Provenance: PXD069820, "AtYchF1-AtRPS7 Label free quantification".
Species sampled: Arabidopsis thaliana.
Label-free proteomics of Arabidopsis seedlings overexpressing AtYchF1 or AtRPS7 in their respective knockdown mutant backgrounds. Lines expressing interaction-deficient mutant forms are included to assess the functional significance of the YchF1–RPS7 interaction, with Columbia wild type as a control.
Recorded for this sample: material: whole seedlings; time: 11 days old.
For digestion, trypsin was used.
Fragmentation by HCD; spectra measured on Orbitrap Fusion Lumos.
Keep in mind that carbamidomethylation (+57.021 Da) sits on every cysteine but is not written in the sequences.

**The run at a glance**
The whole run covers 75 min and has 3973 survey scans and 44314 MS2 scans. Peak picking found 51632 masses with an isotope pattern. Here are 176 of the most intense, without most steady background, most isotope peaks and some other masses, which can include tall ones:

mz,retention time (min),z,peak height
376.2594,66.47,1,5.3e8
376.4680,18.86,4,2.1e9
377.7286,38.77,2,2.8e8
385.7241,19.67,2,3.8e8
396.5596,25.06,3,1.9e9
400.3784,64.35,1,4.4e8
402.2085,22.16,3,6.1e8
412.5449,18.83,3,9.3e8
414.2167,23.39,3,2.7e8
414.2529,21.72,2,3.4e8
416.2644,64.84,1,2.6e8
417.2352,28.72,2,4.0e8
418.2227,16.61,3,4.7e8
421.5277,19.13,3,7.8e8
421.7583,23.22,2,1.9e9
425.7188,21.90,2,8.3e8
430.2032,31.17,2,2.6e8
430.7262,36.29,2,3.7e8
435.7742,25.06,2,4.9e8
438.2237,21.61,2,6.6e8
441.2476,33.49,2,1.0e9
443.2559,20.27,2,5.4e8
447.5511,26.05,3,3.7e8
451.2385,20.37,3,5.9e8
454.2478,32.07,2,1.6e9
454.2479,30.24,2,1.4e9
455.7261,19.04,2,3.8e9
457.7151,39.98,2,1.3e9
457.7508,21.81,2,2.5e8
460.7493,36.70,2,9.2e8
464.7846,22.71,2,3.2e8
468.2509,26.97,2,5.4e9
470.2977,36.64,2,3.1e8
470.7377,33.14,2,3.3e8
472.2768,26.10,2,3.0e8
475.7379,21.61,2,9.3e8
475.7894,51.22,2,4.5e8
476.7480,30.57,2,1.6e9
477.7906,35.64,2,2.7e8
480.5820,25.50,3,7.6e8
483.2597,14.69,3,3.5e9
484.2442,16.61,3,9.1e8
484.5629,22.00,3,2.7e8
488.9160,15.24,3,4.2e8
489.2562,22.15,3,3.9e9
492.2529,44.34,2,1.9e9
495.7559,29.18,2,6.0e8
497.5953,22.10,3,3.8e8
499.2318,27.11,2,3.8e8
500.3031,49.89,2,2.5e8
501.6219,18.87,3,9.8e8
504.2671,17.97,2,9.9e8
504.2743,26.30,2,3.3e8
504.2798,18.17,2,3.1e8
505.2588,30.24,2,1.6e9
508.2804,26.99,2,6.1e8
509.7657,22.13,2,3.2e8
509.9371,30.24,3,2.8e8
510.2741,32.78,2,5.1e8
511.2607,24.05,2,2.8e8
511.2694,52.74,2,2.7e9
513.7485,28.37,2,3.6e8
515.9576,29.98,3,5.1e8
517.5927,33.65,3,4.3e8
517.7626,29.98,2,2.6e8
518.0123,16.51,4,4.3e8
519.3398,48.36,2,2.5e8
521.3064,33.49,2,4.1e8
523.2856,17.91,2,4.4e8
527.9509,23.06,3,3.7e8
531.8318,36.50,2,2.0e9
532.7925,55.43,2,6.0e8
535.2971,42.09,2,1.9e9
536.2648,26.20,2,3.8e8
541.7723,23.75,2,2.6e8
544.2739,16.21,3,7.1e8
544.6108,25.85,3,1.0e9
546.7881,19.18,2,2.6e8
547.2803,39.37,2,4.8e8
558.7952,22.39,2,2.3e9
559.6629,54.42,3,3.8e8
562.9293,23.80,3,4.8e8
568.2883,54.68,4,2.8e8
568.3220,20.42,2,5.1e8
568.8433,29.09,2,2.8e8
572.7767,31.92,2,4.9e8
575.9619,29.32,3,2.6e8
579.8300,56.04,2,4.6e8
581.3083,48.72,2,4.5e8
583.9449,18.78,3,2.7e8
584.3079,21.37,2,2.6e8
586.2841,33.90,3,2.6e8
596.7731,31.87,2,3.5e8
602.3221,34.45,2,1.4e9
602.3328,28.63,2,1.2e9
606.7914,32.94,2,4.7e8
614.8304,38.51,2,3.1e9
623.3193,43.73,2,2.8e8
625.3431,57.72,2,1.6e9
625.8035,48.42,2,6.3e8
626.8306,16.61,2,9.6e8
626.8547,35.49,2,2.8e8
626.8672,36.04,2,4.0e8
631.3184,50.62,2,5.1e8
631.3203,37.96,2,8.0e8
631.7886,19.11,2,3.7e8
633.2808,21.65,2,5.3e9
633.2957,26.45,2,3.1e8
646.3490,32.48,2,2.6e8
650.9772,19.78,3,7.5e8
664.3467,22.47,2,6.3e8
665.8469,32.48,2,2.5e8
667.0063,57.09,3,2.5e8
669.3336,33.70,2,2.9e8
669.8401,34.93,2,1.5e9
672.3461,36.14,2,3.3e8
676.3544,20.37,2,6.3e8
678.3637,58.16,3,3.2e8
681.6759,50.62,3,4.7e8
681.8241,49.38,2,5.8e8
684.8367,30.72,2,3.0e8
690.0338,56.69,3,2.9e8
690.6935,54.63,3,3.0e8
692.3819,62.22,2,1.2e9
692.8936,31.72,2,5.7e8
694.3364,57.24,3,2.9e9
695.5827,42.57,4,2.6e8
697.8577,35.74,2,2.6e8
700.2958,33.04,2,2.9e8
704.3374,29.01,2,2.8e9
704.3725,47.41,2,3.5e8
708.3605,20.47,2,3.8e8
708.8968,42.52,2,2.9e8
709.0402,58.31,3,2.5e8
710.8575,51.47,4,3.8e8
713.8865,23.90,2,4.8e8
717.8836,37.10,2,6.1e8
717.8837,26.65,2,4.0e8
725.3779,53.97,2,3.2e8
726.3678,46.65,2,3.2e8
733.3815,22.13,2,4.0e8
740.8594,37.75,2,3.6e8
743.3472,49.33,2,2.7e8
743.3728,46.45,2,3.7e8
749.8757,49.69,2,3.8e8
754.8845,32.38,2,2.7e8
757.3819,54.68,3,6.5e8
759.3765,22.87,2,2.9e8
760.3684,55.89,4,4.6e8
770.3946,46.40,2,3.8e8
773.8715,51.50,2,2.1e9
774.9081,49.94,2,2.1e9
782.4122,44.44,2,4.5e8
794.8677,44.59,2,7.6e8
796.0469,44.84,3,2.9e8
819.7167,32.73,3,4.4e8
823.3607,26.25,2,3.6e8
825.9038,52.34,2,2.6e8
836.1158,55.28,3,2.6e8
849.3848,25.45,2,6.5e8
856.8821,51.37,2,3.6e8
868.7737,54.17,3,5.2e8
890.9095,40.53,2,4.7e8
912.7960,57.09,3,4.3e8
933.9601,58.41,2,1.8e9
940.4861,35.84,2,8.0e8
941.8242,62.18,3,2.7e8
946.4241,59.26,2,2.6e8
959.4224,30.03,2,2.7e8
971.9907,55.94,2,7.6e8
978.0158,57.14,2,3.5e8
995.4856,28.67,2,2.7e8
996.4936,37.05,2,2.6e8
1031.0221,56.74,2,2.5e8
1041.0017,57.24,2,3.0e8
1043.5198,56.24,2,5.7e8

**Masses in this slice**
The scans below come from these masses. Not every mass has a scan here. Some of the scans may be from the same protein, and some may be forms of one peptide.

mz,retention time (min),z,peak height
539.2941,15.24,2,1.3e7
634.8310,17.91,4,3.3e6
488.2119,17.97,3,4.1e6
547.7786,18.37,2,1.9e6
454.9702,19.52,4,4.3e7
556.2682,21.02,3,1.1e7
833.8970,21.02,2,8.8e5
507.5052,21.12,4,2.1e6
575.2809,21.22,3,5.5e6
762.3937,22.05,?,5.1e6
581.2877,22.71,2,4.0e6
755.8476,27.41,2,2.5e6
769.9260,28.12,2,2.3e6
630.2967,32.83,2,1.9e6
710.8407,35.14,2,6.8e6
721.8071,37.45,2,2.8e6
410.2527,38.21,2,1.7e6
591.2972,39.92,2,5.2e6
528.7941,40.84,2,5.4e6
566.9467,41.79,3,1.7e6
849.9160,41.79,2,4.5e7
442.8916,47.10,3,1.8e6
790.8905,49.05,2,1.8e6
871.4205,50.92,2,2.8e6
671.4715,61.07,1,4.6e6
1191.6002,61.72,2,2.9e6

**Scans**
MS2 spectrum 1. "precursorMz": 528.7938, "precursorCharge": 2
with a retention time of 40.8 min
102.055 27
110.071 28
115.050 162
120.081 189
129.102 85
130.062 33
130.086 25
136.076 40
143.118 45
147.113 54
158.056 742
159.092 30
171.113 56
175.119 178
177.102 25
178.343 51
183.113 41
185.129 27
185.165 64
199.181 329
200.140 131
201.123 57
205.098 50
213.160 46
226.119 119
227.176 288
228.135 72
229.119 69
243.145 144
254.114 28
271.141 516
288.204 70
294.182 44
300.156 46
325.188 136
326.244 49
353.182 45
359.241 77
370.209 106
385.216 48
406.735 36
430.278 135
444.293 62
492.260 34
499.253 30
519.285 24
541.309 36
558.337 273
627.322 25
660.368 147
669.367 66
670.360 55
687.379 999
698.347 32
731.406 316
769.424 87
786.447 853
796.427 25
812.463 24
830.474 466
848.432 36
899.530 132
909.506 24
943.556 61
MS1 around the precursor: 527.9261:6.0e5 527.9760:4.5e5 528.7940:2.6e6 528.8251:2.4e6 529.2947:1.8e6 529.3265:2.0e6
Annotation:
175.119 y1 +R
288.204 y2 +I
359.241 y3 +A
430.278 y4 +A
558.337 y5 +Q
687.379 y6 +E
786.447 y7 +V
899.530 y8 +I
158.056 b1 +(carb)-N
271.141 b2 +I
370.209 b3 +V
499.253 b4 +E
698.347 b6 +QA
541.309 y5-NH3
669.367 y6-H2O
769.424 y7-NH3
385.216 y7-NH3 2+
254.114 b2-NH3
353.182 b3-NH3
130.062 a1
243.145 a2
185.129 AI internal
185.165 IV-CO internal
201.123 VE-CO internal
213.160 IV internal
229.119 VE internal
102.055 immonium E
Rank 1: (carb)-NIVEQAAIR 0.85

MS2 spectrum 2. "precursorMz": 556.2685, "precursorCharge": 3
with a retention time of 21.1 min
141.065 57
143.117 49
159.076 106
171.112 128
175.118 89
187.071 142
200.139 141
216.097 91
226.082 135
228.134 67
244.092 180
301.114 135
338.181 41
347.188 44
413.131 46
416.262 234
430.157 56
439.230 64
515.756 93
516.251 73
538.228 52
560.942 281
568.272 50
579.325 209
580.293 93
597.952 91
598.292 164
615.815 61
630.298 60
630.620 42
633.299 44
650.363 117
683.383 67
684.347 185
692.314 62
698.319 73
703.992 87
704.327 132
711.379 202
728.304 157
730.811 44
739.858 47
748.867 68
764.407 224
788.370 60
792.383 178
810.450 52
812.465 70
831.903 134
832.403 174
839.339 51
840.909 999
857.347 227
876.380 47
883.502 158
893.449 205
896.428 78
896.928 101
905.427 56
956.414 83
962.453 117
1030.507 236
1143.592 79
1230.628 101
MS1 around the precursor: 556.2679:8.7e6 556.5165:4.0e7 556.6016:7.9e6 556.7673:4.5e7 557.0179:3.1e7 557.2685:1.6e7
Annotation:
175.118 y1 +R
338.181 y2 +Y
439.230 y3 +T
568.272 y4 +E
728.304 y5 +C
857.347 y6 +E
956.414 y7 +V
598.292 b6
711.379 b7 +L
810.450 b8 +V
839.339 y6-H2O
347.188 b7-H2O 2+
683.383 a7
Rank 1: RGEGPTLVECETYR 0.99
Probably mixed in: IGENEPSEHSIHENAYGLAR (4+), giving b2 171.112, y4 416.262, y5 579.325, y6 650.363, y7 764.407, y8 893.449, y9 1030.507, y10 1143.592, y11 1230.628

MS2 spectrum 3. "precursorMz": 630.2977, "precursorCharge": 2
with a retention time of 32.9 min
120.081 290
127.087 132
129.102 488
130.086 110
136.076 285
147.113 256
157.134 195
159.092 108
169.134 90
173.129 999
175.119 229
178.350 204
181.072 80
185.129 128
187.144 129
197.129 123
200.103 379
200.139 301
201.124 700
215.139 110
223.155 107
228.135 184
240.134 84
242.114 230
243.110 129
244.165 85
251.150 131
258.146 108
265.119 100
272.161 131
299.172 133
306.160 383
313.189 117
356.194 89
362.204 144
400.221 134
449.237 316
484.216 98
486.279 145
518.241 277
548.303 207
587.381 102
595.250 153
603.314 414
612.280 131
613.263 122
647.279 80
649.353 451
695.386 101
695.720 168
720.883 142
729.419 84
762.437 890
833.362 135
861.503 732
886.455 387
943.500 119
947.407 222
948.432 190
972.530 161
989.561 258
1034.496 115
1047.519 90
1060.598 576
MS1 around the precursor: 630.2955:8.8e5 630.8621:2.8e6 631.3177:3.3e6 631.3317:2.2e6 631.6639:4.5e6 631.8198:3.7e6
Annotation:
175.119 y1 +R
306.160 y2 +M
518.241 y4 +PD
647.279 y5 +E
833.362 y6 +W
947.407 y7 +N
185.129 b2 +AL
313.189 b3 +Q
157.134 a2
159.092 immonium W
Rank 1: ALQNWEPDMR 0.90
Probably mixed in: SIAQVLTVSSQK (2+), giving y1 147.113, b2 201.124, b3 272.161, y3 362.204, b4 400.221, y4 449.237, y5 548.303, y6 649.353, y7 762.437, y8 861.503, y9 989.561, y10 1060.598

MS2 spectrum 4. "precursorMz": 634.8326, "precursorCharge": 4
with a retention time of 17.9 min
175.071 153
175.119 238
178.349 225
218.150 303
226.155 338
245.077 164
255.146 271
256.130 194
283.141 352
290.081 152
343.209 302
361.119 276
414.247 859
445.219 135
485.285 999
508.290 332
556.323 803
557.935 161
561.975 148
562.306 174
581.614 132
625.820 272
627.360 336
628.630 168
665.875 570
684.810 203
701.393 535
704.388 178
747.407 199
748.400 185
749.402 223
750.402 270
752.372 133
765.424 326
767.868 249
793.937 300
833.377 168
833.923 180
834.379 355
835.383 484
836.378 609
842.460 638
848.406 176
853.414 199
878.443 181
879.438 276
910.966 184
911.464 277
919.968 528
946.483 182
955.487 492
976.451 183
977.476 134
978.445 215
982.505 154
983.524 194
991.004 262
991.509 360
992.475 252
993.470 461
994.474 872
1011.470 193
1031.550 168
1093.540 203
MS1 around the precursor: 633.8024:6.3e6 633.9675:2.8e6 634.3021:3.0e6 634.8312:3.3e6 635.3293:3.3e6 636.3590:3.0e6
Annotation:
175.119 y1 +R
343.209 y3 +AP
414.247 y4 +A
485.285 y5 +A
556.323 y6 +A
627.360 y7 +A
665.875 y15 2+
701.393 y16 2+ +A
765.424 y17 2+ +Q
793.937 y18 2+ +G
842.460 y19 2+ +P
561.975 y19 3+
983.524 y22 2+ +PGQ
245.077 b2 +ED
853.414 b8
919.968 b19 2+
955.487 b20 2+ +A
991.004 b21 2+ +A
255.146 y2-NH3
836.378 b8-NH3
833.923 b17-H2O 2+
910.966 b19-H2O 2+
946.483 b20-H2O 2+
226.155 PK internal
283.141 PGQ internal
508.290 PKPGQ internal
562.306 y19 3+ iso1
911.464 b19-H2O 2+ iso1
991.509 b21 2+ iso1
Rank 1: EDTPKPGQPGQAPRPAGPGAAAAAAPR 0.99

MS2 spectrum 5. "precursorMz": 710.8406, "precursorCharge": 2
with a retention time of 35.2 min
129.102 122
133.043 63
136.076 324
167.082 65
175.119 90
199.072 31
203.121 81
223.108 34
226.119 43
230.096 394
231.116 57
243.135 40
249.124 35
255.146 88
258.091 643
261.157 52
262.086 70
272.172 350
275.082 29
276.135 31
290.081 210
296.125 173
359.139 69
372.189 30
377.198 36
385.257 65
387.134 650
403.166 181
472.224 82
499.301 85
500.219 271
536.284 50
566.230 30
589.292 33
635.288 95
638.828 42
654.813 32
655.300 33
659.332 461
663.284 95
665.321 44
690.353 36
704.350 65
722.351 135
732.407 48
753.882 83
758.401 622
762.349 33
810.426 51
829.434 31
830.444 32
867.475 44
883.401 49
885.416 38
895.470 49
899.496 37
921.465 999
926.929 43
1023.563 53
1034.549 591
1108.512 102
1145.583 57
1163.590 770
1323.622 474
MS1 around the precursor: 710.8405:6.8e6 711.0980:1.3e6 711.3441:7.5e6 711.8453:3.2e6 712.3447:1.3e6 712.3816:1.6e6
Annotation:
175.119 y1 +R
272.172 y2 +P
385.257 y3 +I
499.301 y4 +N
659.332 y5 +C
758.401 y6 +V
921.465 y7 +Y
1034.549 y8 +L
1163.590 y9 +E
1323.622 y10 +C
258.091 b2 +PC
387.134 b3 +E
500.219 b4 +L
663.284 b5 +Y
762.349 b6 +V
255.146 y2-NH3
1145.583 y9-H2O
230.096 a2
359.139 a3
472.224 a4
635.288 a5
243.135 EL internal
262.086 CE-CO internal
275.082 CN internal
290.081 CE internal
403.166 CEL internal
566.230 CELY internal
133.043 immonium C(cam)
136.076 immonium Y
Rank 1: PCELYVCNIPR 0.99

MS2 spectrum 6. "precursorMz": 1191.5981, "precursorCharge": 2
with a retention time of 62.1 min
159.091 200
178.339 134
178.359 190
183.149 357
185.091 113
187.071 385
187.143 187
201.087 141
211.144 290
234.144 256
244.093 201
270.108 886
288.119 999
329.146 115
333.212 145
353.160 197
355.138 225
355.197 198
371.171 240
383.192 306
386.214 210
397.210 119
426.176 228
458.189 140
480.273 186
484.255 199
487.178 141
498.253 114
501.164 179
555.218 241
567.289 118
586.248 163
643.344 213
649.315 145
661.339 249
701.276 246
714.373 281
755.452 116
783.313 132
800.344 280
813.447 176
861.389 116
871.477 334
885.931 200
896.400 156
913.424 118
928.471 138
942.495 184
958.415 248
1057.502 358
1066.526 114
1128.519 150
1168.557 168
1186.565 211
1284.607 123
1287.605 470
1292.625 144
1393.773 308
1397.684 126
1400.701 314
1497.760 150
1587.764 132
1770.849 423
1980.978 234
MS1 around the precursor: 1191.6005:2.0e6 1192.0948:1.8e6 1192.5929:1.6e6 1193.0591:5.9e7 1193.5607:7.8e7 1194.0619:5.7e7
Annotation:
234.144 y2 +SK
333.212 y3 +V
480.273 y4 +F
643.344 y5 +Y
714.373 y6 +A
813.447 y7 +V
928.471 y8 +D
1057.502 y9 +E
1186.565 y10 +E
1287.605 y11 +T
1400.701 y12 +L
1770.849 y15 +PSW
885.931 y15 2+
1980.978 y17 +PL
187.071 b2 +GE
288.119 b3 +T
498.253 b5 +IP
1168.557 y10-H2O
270.108 b3-H2O
383.192 b4-H2O
183.149 IP-CO internal
185.091 PS internal
211.144 IP internal
353.160 PSW-H2O internal
371.171 PSW internal
484.255 LPSW internal
159.091 immonium W
Rank 1: GETIPLPSWLTEEDVAYFVSK isolated at M+1 0.99

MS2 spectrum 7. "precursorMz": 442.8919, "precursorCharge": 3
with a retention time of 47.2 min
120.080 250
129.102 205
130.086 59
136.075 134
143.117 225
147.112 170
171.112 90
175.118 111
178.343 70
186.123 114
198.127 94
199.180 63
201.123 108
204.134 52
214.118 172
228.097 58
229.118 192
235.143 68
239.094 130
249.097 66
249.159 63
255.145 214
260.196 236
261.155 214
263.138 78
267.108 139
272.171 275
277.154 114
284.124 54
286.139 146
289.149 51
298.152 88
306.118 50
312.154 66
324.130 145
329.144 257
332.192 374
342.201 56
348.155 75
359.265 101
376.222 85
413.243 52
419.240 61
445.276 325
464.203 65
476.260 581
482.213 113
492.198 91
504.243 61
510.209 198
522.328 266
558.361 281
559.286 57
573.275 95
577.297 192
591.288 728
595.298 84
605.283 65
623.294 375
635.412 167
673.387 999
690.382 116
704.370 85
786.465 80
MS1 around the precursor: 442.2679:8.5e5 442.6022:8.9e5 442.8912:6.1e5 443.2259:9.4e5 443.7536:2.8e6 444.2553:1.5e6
Annotation:
175.118 y1 +R
272.171 y2 +P
419.240 y3 +F
476.260 y4 +G
591.288 y5 +D
704.370 y6 +L
267.108 b2 +EH
324.130 b3 +G
510.209 b4 +W
623.294 b5 +L
255.145 y2-NH3
573.275 y5-H2O
249.097 b2-H2O
306.118 b3-H2O
492.198 b4-H2O
605.283 b5-H2O
482.213 a4
595.298 a5
286.139 LDG internal
342.201 LLD internal
120.080 immonium F
Rank 1: EHGWLLDGFPR 0.99

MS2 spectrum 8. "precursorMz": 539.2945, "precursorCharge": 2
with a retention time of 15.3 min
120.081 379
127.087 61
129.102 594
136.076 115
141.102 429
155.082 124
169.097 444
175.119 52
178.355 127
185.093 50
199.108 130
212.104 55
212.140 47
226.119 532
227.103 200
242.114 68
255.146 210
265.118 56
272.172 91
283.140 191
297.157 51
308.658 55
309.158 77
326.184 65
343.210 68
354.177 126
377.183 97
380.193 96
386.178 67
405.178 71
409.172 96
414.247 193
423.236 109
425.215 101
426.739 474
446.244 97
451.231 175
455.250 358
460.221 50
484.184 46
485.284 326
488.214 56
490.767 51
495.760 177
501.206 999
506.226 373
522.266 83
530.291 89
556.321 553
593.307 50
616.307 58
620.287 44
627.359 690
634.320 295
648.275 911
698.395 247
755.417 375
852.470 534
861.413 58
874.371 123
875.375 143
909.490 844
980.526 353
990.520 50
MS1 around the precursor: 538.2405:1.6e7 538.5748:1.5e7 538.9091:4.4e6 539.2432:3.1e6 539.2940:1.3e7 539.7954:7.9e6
Compared with scan 4, this peptide measures about 1458.73 Da lighter. Recurring here: scan 4's y1, y3, y4, y5, y6 and y7.
Annotation:
175.119 y1 +R
272.172 y2 +P
343.210 y3 +A
414.247 y4 +A
485.284 y5 +A
556.321 y6 +A
627.359 y7 +A
698.395 y8 +A
755.417 y9 +G
852.470 y10 +P
426.739 y10 2+
909.490 y11 +G
455.250 y11 2+
980.526 y12 +A
490.767 y12 2+
169.097 b2 +PA
226.119 b3 +G
380.193 b5 +PG
451.231 b6 +A
522.266 b7 +A
593.307 b8 +A
255.146 y2-NH3
326.184 y3-NH3
141.102 a2
423.236 a6
530.291 parent-H2O 2+
127.087 GP-CO internal
155.082 GP internal
212.104 GPG internal
283.140 AGPG internal
297.157 PGAA internal
Rank 1: PAGPGAAAAAAPR 0.99

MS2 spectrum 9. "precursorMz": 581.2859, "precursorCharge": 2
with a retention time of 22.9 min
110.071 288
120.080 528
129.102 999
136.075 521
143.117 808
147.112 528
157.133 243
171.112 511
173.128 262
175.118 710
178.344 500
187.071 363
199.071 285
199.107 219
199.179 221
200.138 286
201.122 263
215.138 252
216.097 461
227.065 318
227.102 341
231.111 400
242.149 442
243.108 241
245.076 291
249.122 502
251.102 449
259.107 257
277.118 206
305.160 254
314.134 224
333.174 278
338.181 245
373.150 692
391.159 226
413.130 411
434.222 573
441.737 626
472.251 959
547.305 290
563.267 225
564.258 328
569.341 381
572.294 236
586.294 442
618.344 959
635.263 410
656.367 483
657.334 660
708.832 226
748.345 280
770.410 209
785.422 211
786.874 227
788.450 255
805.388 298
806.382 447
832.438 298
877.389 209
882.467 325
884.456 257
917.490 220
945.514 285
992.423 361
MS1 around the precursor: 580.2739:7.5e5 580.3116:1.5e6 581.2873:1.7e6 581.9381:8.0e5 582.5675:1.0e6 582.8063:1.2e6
Annotation:
147.112 y1 +K
333.174 y3 +AD
434.222 y4 +T
547.305 y5 +I
618.344 y6 +A
788.450 y8 +GI
917.490 y9 +E
245.076 b2 +ED
129.102 y1-H2O
227.065 b2-H2O
413.130 b4-H2O
Rank 1: EDEGIAITADK 0.99

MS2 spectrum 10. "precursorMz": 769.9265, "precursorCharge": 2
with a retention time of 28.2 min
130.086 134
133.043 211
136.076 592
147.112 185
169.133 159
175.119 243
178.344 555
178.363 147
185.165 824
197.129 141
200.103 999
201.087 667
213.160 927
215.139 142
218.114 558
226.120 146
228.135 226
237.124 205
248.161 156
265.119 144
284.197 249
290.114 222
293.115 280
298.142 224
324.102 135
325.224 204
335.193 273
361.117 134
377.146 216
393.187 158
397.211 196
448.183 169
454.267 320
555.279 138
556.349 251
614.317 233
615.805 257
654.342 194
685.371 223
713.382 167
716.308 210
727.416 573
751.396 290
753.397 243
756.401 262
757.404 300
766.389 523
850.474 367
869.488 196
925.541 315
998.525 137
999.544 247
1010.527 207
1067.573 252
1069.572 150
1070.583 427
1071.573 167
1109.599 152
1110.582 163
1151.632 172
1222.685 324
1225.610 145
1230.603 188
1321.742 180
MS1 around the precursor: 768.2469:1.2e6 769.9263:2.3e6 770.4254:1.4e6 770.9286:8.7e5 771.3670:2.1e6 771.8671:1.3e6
Annotation:
218.114 y2 +QA
614.317 y6
1067.573 y10
713.382 y14 2+
213.160 b2 +IV
284.197 b3 +A
925.541 b9
1151.632 b11 +PE
1222.685 b12 +A
1321.742 b13 +V
200.103 y2-H2O
201.087 y2-NH3
454.267 b5-H2O
185.165 a2
298.142 PEA internal
325.224 PVK internal
397.211 PEAV internal
Rank 1: IVATSPVKEPEAVQA 0.99

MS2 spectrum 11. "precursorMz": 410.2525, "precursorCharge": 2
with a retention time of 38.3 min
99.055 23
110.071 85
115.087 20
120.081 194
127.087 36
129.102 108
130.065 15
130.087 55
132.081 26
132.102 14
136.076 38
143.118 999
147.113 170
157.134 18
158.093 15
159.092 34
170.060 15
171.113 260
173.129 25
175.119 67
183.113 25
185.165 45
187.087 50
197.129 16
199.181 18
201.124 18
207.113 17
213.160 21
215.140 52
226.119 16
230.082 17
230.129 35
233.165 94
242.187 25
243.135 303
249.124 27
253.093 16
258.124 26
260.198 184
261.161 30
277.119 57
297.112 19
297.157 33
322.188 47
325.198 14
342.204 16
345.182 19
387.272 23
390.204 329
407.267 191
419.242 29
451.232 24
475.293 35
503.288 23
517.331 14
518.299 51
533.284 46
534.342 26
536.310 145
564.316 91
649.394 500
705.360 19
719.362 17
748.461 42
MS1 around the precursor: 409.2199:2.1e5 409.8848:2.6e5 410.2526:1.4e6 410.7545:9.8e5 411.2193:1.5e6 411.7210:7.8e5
Annotation:
147.113 y1 +K
260.198 y2 +I
407.267 y3 +F
536.310 y4 +E
649.394 y5 +L
325.198 y5 2+
748.461 y6 +V
171.113 b2 +AV
129.102 y1-H2O
130.087 y1-NH3
242.187 y2-H2O
518.299 y4-H2O
143.118 a2
185.165 VL-CO internal
213.160 VL internal
215.140 LE-CO internal
233.165 FI-CO internal
243.135 LE internal
249.124 EF-CO internal
261.161 FI internal
277.119 EF internal
342.204 VLE internal
390.204 LEF internal
503.288 LEFI internal
120.081 immonium F
Rank 1: AVLEFIK 0.99

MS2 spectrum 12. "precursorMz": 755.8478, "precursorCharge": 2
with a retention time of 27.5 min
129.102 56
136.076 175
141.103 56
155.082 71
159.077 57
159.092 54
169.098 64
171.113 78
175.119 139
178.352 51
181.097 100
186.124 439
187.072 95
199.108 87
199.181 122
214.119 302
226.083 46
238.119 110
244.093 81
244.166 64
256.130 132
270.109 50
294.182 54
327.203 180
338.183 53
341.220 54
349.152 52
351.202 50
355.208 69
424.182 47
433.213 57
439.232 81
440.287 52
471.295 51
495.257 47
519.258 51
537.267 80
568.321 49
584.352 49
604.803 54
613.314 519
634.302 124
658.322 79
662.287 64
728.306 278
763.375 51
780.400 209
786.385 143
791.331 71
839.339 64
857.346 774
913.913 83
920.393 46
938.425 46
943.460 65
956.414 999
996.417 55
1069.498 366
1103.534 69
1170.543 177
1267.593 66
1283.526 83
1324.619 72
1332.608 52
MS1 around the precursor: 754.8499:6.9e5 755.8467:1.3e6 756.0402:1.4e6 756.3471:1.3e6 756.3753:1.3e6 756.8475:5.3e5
Against scan 2, the neutral mass is about 156.10 Da lighter. Recurring here: that scan's y1, y2, y3, y5, y6 and y7.
Annotation:
175.119 y1 +R
338.183 y2 +Y
439.232 y3 +T
728.306 y5 +CE
857.346 y6 +E
956.414 y7 +V
1069.498 y8 +L
1170.543 y9 +T
1267.593 y10 +P
634.302 y10 2+
1324.619 y11 +G
187.072 b2 +GE
244.093 b3 +G
839.339 y6-H2O
226.083 b3-H2O
424.182 b5-H2O
537.267 b6-H2O
159.077 a2
155.082 GP internal
171.113 PT-CO internal
181.097 PT-H2O internal
199.108 PT internal
238.119 GPT-H2O internal
256.130 GPT internal
136.076 immonium Y
Rank 1: GEGPTLVECETYR 0.99
Probably mixed in: NVIIWGNHSSSQYPDVNHAK (3+), giving b2 214.119, b3 327.203, y3 355.208, b4 440.287, y5 568.321, y7 780.400, y8 943.460

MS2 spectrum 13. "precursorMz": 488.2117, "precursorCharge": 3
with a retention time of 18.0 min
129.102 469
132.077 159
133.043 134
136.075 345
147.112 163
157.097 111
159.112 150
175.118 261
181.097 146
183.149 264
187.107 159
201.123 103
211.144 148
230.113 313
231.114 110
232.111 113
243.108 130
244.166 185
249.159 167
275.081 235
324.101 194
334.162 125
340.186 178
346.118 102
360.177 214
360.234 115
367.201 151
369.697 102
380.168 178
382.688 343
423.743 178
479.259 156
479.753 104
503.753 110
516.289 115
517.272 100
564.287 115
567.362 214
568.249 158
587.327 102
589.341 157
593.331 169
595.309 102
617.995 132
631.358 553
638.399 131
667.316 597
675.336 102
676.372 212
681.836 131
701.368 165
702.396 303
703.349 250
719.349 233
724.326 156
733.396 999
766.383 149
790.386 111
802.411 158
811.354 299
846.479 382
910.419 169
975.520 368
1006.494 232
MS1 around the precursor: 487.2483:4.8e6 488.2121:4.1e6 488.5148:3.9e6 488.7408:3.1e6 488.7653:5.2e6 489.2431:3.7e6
Annotation:
243.108 y2 +SH
380.168 y3 +H
564.287 y5 +AI
724.326 y6 +C
811.354 y7 +S
910.419 y8 +V
230.113 b2 +TQ
133.043 immonium C(cam)
136.075 immonium Y
231.114 b2 iso1
Rank 1: TQYCVSCAIHSH 0.90

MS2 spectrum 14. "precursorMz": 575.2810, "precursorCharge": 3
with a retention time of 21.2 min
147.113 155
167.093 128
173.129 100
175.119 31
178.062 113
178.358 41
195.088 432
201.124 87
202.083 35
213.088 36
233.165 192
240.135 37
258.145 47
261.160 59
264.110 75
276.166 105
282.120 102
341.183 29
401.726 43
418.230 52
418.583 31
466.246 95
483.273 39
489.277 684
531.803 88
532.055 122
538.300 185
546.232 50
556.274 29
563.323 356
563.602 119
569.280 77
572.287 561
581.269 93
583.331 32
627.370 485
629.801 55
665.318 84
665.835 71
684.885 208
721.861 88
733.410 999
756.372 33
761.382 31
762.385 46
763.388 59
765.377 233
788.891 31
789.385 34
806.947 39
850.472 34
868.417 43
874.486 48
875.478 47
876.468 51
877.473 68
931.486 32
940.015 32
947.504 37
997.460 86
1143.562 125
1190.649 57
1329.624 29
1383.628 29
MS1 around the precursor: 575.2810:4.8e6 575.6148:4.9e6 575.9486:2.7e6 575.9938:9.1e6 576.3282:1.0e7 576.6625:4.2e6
Annotation:
147.113 y1 +K
418.230 y4 +AAE
401.726 y7 2+ +LRD
931.486 y8 +E
1143.562 y10 +PD
572.287 y10 2+
629.801 y11 2+ +D
1329.624 y12 +A
665.318 y12 2+
721.861 y13 2+ +L
765.377 y14 2+ +S
556.274 y15 3+ +H
195.088 b2 +GH
282.120 b3 +S
466.246 b5 +LA
581.269 b6 +D
258.145 y2-H2O
756.372 y14-H2O 2+
264.110 b3-H2O
167.093 a2
569.280 parent-H2O 3+
Rank 1: GHSLADPDELRDAAEK 0.99

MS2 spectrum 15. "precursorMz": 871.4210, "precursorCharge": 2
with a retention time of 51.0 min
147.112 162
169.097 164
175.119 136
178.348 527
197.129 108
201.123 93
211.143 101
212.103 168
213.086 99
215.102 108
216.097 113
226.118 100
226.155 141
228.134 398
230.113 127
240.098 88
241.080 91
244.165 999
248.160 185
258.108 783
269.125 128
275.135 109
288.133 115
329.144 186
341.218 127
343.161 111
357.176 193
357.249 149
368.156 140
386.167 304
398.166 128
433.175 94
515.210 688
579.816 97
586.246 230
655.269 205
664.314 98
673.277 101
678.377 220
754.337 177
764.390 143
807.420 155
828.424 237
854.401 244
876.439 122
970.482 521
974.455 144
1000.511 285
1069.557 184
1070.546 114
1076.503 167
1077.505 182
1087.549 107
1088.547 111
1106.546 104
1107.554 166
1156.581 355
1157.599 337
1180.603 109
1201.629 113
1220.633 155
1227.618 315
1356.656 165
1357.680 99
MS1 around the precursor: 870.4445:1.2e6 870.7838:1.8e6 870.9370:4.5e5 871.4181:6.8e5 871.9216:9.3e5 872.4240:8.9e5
Annotation:
147.112 y1 +K
244.165 y2 +P
357.249 y3 +L
678.377 y6 +GYT
807.420 y7 +E
970.482 y8 +Y
1069.557 y9 +V
1156.581 y10 +S
1227.618 y11 +A
1356.656 y12 +E
258.108 b2 +(carb)-DV
386.167 b3 +Q
515.210 b4 +E
586.246 b5 +A
673.277 b6 +S
226.155 y2-H2O
240.098 b2-H2O
368.156 b3-H2O
655.269 b6-H2O
754.337 b7-H2O
230.113 a2
211.143 LP internal
228.134 VQ internal
329.144 QEA internal
357.176 VQE internal
Rank 1: (carb)-DVQEASVYEGYTLPK 0.80

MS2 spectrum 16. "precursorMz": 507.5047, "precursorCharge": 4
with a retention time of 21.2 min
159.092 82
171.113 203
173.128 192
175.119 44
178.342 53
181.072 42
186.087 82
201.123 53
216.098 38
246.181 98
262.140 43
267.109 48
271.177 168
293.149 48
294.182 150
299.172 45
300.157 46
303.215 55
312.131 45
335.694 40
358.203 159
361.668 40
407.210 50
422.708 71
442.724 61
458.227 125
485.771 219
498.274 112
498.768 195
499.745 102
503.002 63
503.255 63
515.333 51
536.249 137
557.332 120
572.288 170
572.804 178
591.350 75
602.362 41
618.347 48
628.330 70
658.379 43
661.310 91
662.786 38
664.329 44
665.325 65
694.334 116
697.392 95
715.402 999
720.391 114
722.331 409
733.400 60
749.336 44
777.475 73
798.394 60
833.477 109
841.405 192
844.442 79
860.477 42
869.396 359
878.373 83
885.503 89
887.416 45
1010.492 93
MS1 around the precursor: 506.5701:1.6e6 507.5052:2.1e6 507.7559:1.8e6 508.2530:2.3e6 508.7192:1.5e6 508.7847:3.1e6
Annotation:
572.288 y10 2+
665.325 y12 2+ +AD
293.149 b5 2+
442.724 b8 2+ +LAD
661.310 b12-NH3 2+
503.002 parent-H2O 4+
503.255 parent-NH3 4+
Rank 1: FRGHSLADPDELRDAAEK 0.60

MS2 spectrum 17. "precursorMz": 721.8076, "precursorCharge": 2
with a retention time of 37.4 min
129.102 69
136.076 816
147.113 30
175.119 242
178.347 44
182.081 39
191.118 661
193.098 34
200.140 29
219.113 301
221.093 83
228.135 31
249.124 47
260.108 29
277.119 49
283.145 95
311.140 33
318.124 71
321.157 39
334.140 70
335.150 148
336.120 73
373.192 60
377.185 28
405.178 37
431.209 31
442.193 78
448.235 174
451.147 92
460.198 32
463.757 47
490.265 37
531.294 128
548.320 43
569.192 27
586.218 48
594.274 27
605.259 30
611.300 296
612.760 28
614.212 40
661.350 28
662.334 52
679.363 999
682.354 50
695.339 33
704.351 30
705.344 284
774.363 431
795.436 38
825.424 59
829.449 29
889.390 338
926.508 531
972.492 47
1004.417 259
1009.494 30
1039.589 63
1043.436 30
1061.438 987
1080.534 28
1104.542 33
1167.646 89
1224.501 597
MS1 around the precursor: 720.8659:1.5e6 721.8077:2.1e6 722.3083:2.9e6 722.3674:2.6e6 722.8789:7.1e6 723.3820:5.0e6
Annotation:
175.119 y1 +R
335.150 y2 +C
448.235 y3 +I
611.300 y4 +Y
774.363 y5 +Y
889.390 y6 +D
1004.417 y7 +D
1061.438 y8 +G
1224.501 y9 +Y
612.760 y9 2+
219.113 b2 +AF
318.124 y2-NH3
431.209 y3-NH3
594.274 y4-NH3
1043.436 y8-H2O
191.118 a2
193.098 YG-CO internal
221.093 YG internal
283.145 FY-CO internal
311.140 FY internal
336.120 YGD internal
451.147 YGDD internal
136.076 immonium Y
Rank 1: AFYGDDYYICR 0.99
Probably mixed in: FEGALPANQLVER (2+), giving b2 277.119, b3 334.140, b4 405.178, y7 829.449, y8 926.508, y9 1039.589, y11 1167.646

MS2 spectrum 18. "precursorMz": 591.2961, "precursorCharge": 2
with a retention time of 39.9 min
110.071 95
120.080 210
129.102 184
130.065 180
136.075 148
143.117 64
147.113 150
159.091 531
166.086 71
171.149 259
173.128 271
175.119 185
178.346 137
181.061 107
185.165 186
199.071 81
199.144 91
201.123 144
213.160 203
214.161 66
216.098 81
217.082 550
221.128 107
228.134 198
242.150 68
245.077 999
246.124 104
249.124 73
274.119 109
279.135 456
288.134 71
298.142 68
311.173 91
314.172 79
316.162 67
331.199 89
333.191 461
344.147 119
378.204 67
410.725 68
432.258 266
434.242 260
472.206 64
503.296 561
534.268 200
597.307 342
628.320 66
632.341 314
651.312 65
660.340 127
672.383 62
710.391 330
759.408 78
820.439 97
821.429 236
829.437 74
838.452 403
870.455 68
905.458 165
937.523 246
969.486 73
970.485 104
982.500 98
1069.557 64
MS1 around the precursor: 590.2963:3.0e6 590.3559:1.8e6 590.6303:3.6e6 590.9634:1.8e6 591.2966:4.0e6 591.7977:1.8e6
Annotation:
147.113 y1 +K
333.191 y2 +W
434.242 y3 +T
597.307 y4 +Y
710.391 y5 +I
838.452 y6 +Q
937.523 y7 +V
245.077 b2 +DE
344.147 b3 +V
472.206 b4 +Q
129.102 y1-H2O
316.162 y2-NH3
820.439 y6-H2O
821.429 y6-NH3
410.725 y6-H2O 2+
217.082 a2
228.134 VQ internal
242.150 QI internal
288.134 TW internal
378.204 IYT internal
136.075 immonium Y
159.091 immonium W
Rank 1: DEVQIYTWK 0.99

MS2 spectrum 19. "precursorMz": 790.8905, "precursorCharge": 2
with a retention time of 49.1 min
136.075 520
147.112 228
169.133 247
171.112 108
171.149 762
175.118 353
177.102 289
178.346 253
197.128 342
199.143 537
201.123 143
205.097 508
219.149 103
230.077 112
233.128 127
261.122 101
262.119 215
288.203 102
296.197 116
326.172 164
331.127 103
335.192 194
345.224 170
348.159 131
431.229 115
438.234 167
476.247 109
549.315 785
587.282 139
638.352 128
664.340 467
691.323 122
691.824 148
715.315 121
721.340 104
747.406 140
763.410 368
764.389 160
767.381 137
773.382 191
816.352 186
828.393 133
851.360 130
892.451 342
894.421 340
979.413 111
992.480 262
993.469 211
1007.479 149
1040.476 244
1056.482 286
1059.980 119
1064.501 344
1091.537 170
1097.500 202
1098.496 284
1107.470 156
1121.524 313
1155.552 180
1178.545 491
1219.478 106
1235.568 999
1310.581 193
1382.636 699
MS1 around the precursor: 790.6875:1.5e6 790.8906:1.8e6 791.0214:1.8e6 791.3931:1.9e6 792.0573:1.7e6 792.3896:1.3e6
Annotation:
175.118 y1 +R
288.203 y2 +I
345.224 y3 +G
549.315 y5 +GF
664.340 y6 +D
763.410 y7 +V
892.451 y8 +E
1007.479 y9 +D
1064.501 y10 +G
1121.524 y11 +G
1178.545 y12 +G
1235.568 y13 +G
1382.636 y14 +F
691.824 y14 2+
199.143 b2 +VV
171.149 a2
171.112 GI internal
177.102 FG-CO internal
205.097 FG internal
230.077 GGD internal
262.119 FGG internal
Rank 1: VVFGGGGDEVDGFGIR 0.99

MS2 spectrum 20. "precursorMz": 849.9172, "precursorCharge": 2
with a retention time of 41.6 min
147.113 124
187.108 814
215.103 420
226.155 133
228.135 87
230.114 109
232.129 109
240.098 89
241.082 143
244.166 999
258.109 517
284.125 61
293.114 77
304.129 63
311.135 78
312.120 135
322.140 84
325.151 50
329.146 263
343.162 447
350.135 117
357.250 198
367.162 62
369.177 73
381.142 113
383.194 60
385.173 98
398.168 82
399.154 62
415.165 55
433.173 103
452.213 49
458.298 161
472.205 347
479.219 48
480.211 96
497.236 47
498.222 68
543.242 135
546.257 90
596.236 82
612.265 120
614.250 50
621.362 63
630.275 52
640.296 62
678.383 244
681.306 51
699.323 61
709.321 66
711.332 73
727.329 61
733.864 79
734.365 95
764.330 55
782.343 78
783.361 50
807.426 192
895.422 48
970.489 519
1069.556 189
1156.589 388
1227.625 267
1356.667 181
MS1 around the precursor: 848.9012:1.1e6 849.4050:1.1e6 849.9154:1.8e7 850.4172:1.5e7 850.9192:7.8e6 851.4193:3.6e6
Annotation:
147.113 y1 +K
244.166 y2 +P
357.250 y3 +L
458.298 y4 +T
621.362 y5 +Y
678.383 y6 +G
807.426 y7 +E
970.489 y8 +Y
1069.556 y9 +V
1156.589 y10 +S
1227.625 y11 +A
1356.667 y12 +E
215.103 b2 +DV
343.162 b3 +Q
472.205 b4 +E
543.242 b5 +A
630.275 b6 +S
226.155 y2-H2O
733.864 y13-H2O 2+
325.151 b3-H2O
612.265 b6-H2O
711.332 b7-H2O
187.108 a2
228.135 VQ internal
230.114 QE-CO internal
240.098 QE-H2O internal
258.109 QE internal
293.114 YE internal
304.129 GYT-H2O internal
311.135 QEA-H2O internal
322.140 GYT internal
329.146 QEA internal
350.135 YEG internal
734.365 y13-H2O 2+ iso1
Rank 1: DVQEASVYEGYTLPK 0.99

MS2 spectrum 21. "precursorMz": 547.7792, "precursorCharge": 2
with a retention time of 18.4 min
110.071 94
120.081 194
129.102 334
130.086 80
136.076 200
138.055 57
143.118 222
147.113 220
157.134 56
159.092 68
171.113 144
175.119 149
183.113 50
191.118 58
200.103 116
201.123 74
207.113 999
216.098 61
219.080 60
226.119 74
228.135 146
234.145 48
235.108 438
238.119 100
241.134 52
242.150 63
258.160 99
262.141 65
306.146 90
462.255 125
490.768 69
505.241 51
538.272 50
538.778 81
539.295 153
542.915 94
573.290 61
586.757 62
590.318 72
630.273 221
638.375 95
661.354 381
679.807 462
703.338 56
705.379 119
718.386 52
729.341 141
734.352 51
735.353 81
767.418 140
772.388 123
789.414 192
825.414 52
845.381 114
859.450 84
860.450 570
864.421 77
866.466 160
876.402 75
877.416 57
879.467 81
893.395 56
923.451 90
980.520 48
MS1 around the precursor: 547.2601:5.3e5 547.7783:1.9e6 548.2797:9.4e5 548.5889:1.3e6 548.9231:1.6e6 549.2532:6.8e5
Annotation:
147.113 y1 +K
262.141 y2 +D
462.255 y4 +SL
590.318 y5 +Q
661.354 y6 +A
789.414 y7 +Q
860.450 y8 +A
235.108 b2 +SF
306.146 b3 +A
505.241 b5 +QA
129.102 y1-H2O
130.086 y1-NH3
573.290 y5-NH3
772.388 y7-NH3
207.113 a2
538.778 parent-H2O 2+
183.113 SL-H2O internal
200.103 AQ internal
201.123 SL internal
216.098 QS internal
120.081 immonium F
Rank 1: SFAQAQSLDK 0.99

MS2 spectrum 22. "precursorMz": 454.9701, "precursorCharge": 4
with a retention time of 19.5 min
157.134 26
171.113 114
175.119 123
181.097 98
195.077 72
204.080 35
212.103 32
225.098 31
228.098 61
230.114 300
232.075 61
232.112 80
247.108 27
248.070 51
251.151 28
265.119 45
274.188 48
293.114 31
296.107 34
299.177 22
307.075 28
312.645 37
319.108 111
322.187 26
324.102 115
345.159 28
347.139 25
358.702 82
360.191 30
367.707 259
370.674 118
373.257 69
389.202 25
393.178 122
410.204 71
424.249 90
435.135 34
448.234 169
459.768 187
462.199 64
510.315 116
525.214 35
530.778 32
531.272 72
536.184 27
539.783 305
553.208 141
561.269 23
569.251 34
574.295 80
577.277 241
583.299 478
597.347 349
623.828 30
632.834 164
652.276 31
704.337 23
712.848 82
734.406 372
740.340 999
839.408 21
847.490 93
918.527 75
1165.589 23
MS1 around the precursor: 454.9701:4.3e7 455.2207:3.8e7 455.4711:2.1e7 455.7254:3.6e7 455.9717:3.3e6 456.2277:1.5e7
Relative to scan 13, the neutral mass is about 354.24 Da heavier. Shared peaks include that scan's b2. Moved by the same mass: scan 13's y2 to 597.347 (y5 here), y3 to 734.406 (y6 here), y5 to 918.527 (y8 here), y7 to 1165.589 (y10 here).
Annotation:
175.119 y1 +R
274.188 y2 +V
373.257 y3 +V
510.315 y4 +H
597.347 y5 +S
299.177 y5 2+
734.406 y6 +H
367.707 y6 2+
847.490 y7 +I
424.249 y7 2+
918.527 y8 +A
459.768 y8 2+
539.783 y9 2+ +C
360.191 y9 3+
1165.589 y10 +S
583.299 y10 2+
389.202 y10 3+
632.834 y11 2+ +V
712.848 y12 2+ +C
230.114 b2 +TQ
393.178 b3 +Y
553.208 b4 +C
652.276 b5 +V
358.702 y6-H2O 2+
530.778 y9-H2O 2+
531.272 y9-NH3 2+
574.295 y10-H2O 2+
623.828 y11-H2O 2+
704.337 y12-NH3 2+
212.103 b2-H2O
536.184 b4-NH3
525.214 a4
204.080 CA-CO internal
225.098 HS internal
232.075 CA internal
248.070 SC internal
251.151 IH internal
296.107 YC-CO internal
319.108 SCA internal
322.187 AIH internal
324.102 YC internal
345.159 CAI internal
347.139 CVS internal
Rank 1: TQYCVSCAIHSHVVR 0.99
Probably mixed in: AVYECLR (2+), giving b2 171.113, y3 448.234, y4 577.277, y5 740.340, y6 839.408

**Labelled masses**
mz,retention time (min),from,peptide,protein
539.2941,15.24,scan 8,PAGPGAAAAAAPR,RPS26B
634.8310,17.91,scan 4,EDTPKPGQPGQAPRPAGPGAAAAAAPR,RPS26B
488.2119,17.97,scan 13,TQYCVSCAIHSH,RPS26B (or a close relative)
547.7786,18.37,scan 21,SFAQAQSLDK,At5g35170
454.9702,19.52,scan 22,TQYCVSCAIHSHVVR,RPS26B (or a close relative)
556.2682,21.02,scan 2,RGEGPTLVECETYR,Pyruvate dehydrogenase E1 component subunit alpha (A0A7G2DRX4)
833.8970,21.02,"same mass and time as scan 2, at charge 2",RGEGPTLVECETYR,Pyruvate dehydrogenase E1 component subunit alpha (A0A7G2DRX4)
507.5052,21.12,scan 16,FRGHSLADPDELRDAAEK (uncertain),"Pyruvate dehydrogenase E1 component subunit alpha (A0A7G2DRX4), if the peptide is right"
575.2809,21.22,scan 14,GHSLADPDELRDAAEK,Pyruvate dehydrogenase E1 component subunit alpha (A0A7G2DRX4)
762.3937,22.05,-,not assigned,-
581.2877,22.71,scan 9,EDEGIAITADK,Pyruvate dehydrogenase E1 component subunit alpha (A0A7G2DRX4) (or a close relative)
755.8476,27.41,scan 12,GEGPTLVECETYR,Pyruvate dehydrogenase E1 component subunit alpha (A0A7G2DRX4)
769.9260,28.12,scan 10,IVATSPVKEPEAVQA,MUD21.12
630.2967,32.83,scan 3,ALQNWEPDMR,RPS9M
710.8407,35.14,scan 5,PCELYVCNIPR,Pyruvate dehydrogenase E1 component subunit alpha (A0A7G2DRX4)
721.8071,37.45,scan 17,AFYGDDYYICR,soluble epoxide hydrolase (A0A7G2EFD3)
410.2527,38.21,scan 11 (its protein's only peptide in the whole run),AVLEFIK,Nucleoside phosphorylase domain-containing protein (A0A178V122) (rests on one peptide)
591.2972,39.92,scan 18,DEVQIYTWK,At2g45640
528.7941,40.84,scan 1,(carb)-NIVEQAAIR,RPS26B (or a close relative)
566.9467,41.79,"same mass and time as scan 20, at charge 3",DVQEASVYEGYTLPK,RPS26B (or a close relative)
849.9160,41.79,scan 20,DVQEASVYEGYTLPK,RPS26B (or a close relative)
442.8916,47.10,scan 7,EHGWLLDGFPR,At5g35170
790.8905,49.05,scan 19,VVFGGGGDEVDGFGIR,RPS9M
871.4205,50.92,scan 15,(carb)-DVQEASVYEGYTLPK (uncertain),"RPS26B (or a close relative), if the peptide is right"
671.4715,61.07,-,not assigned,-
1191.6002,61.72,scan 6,GETIPLPSWLTEEDVAYFVSK isolated at M+1,soluble epoxide hydrolase (A0A7G2EFD3)

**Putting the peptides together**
- Scans 1, 4, 8, 13, 20 and 22: 6 peptides of Small ribosomal subunit protein eS26z (RPS26B, Q8LPJ7). These scans cover residues 43-66, 71-85 and 106-132 of its 133 residues. 4 of the peptides could also come from a close relative. Scan 15 may belong here too.
- Scans 2, 5, 9, 12 and 14: 5 peptides of Pyruvate dehydrogenase E1 component subunit alpha (AT9943_LOCUS7, A0A7G2DRX4). These scans cover residues 17-27, 418-431, 434-449 and 649-659 of its 835 residues. 1 of the peptides could also come from a close relative. Scan 16 may belong here too.
- Scans 3 and 19: 2 peptides of Small ribosomal subunit protein uS9m (RPS9M, Q8L6Z4). These scans cover residues 147-162 and 386-395 of its 430 residues.
- Scans 6 and 17: 2 peptides of soluble epoxide hydrolase (AT9943_LOCUS7772, A0A7G2EFD3). These scans cover residues 147-157 and 202-222 of its 321 residues.
- Scans 7 and 21: 2 peptides of Adenylate kinase 5, chloroplastic (At5g35170, Q8VYL1). These scans cover residues 158-178 of its 588 residues.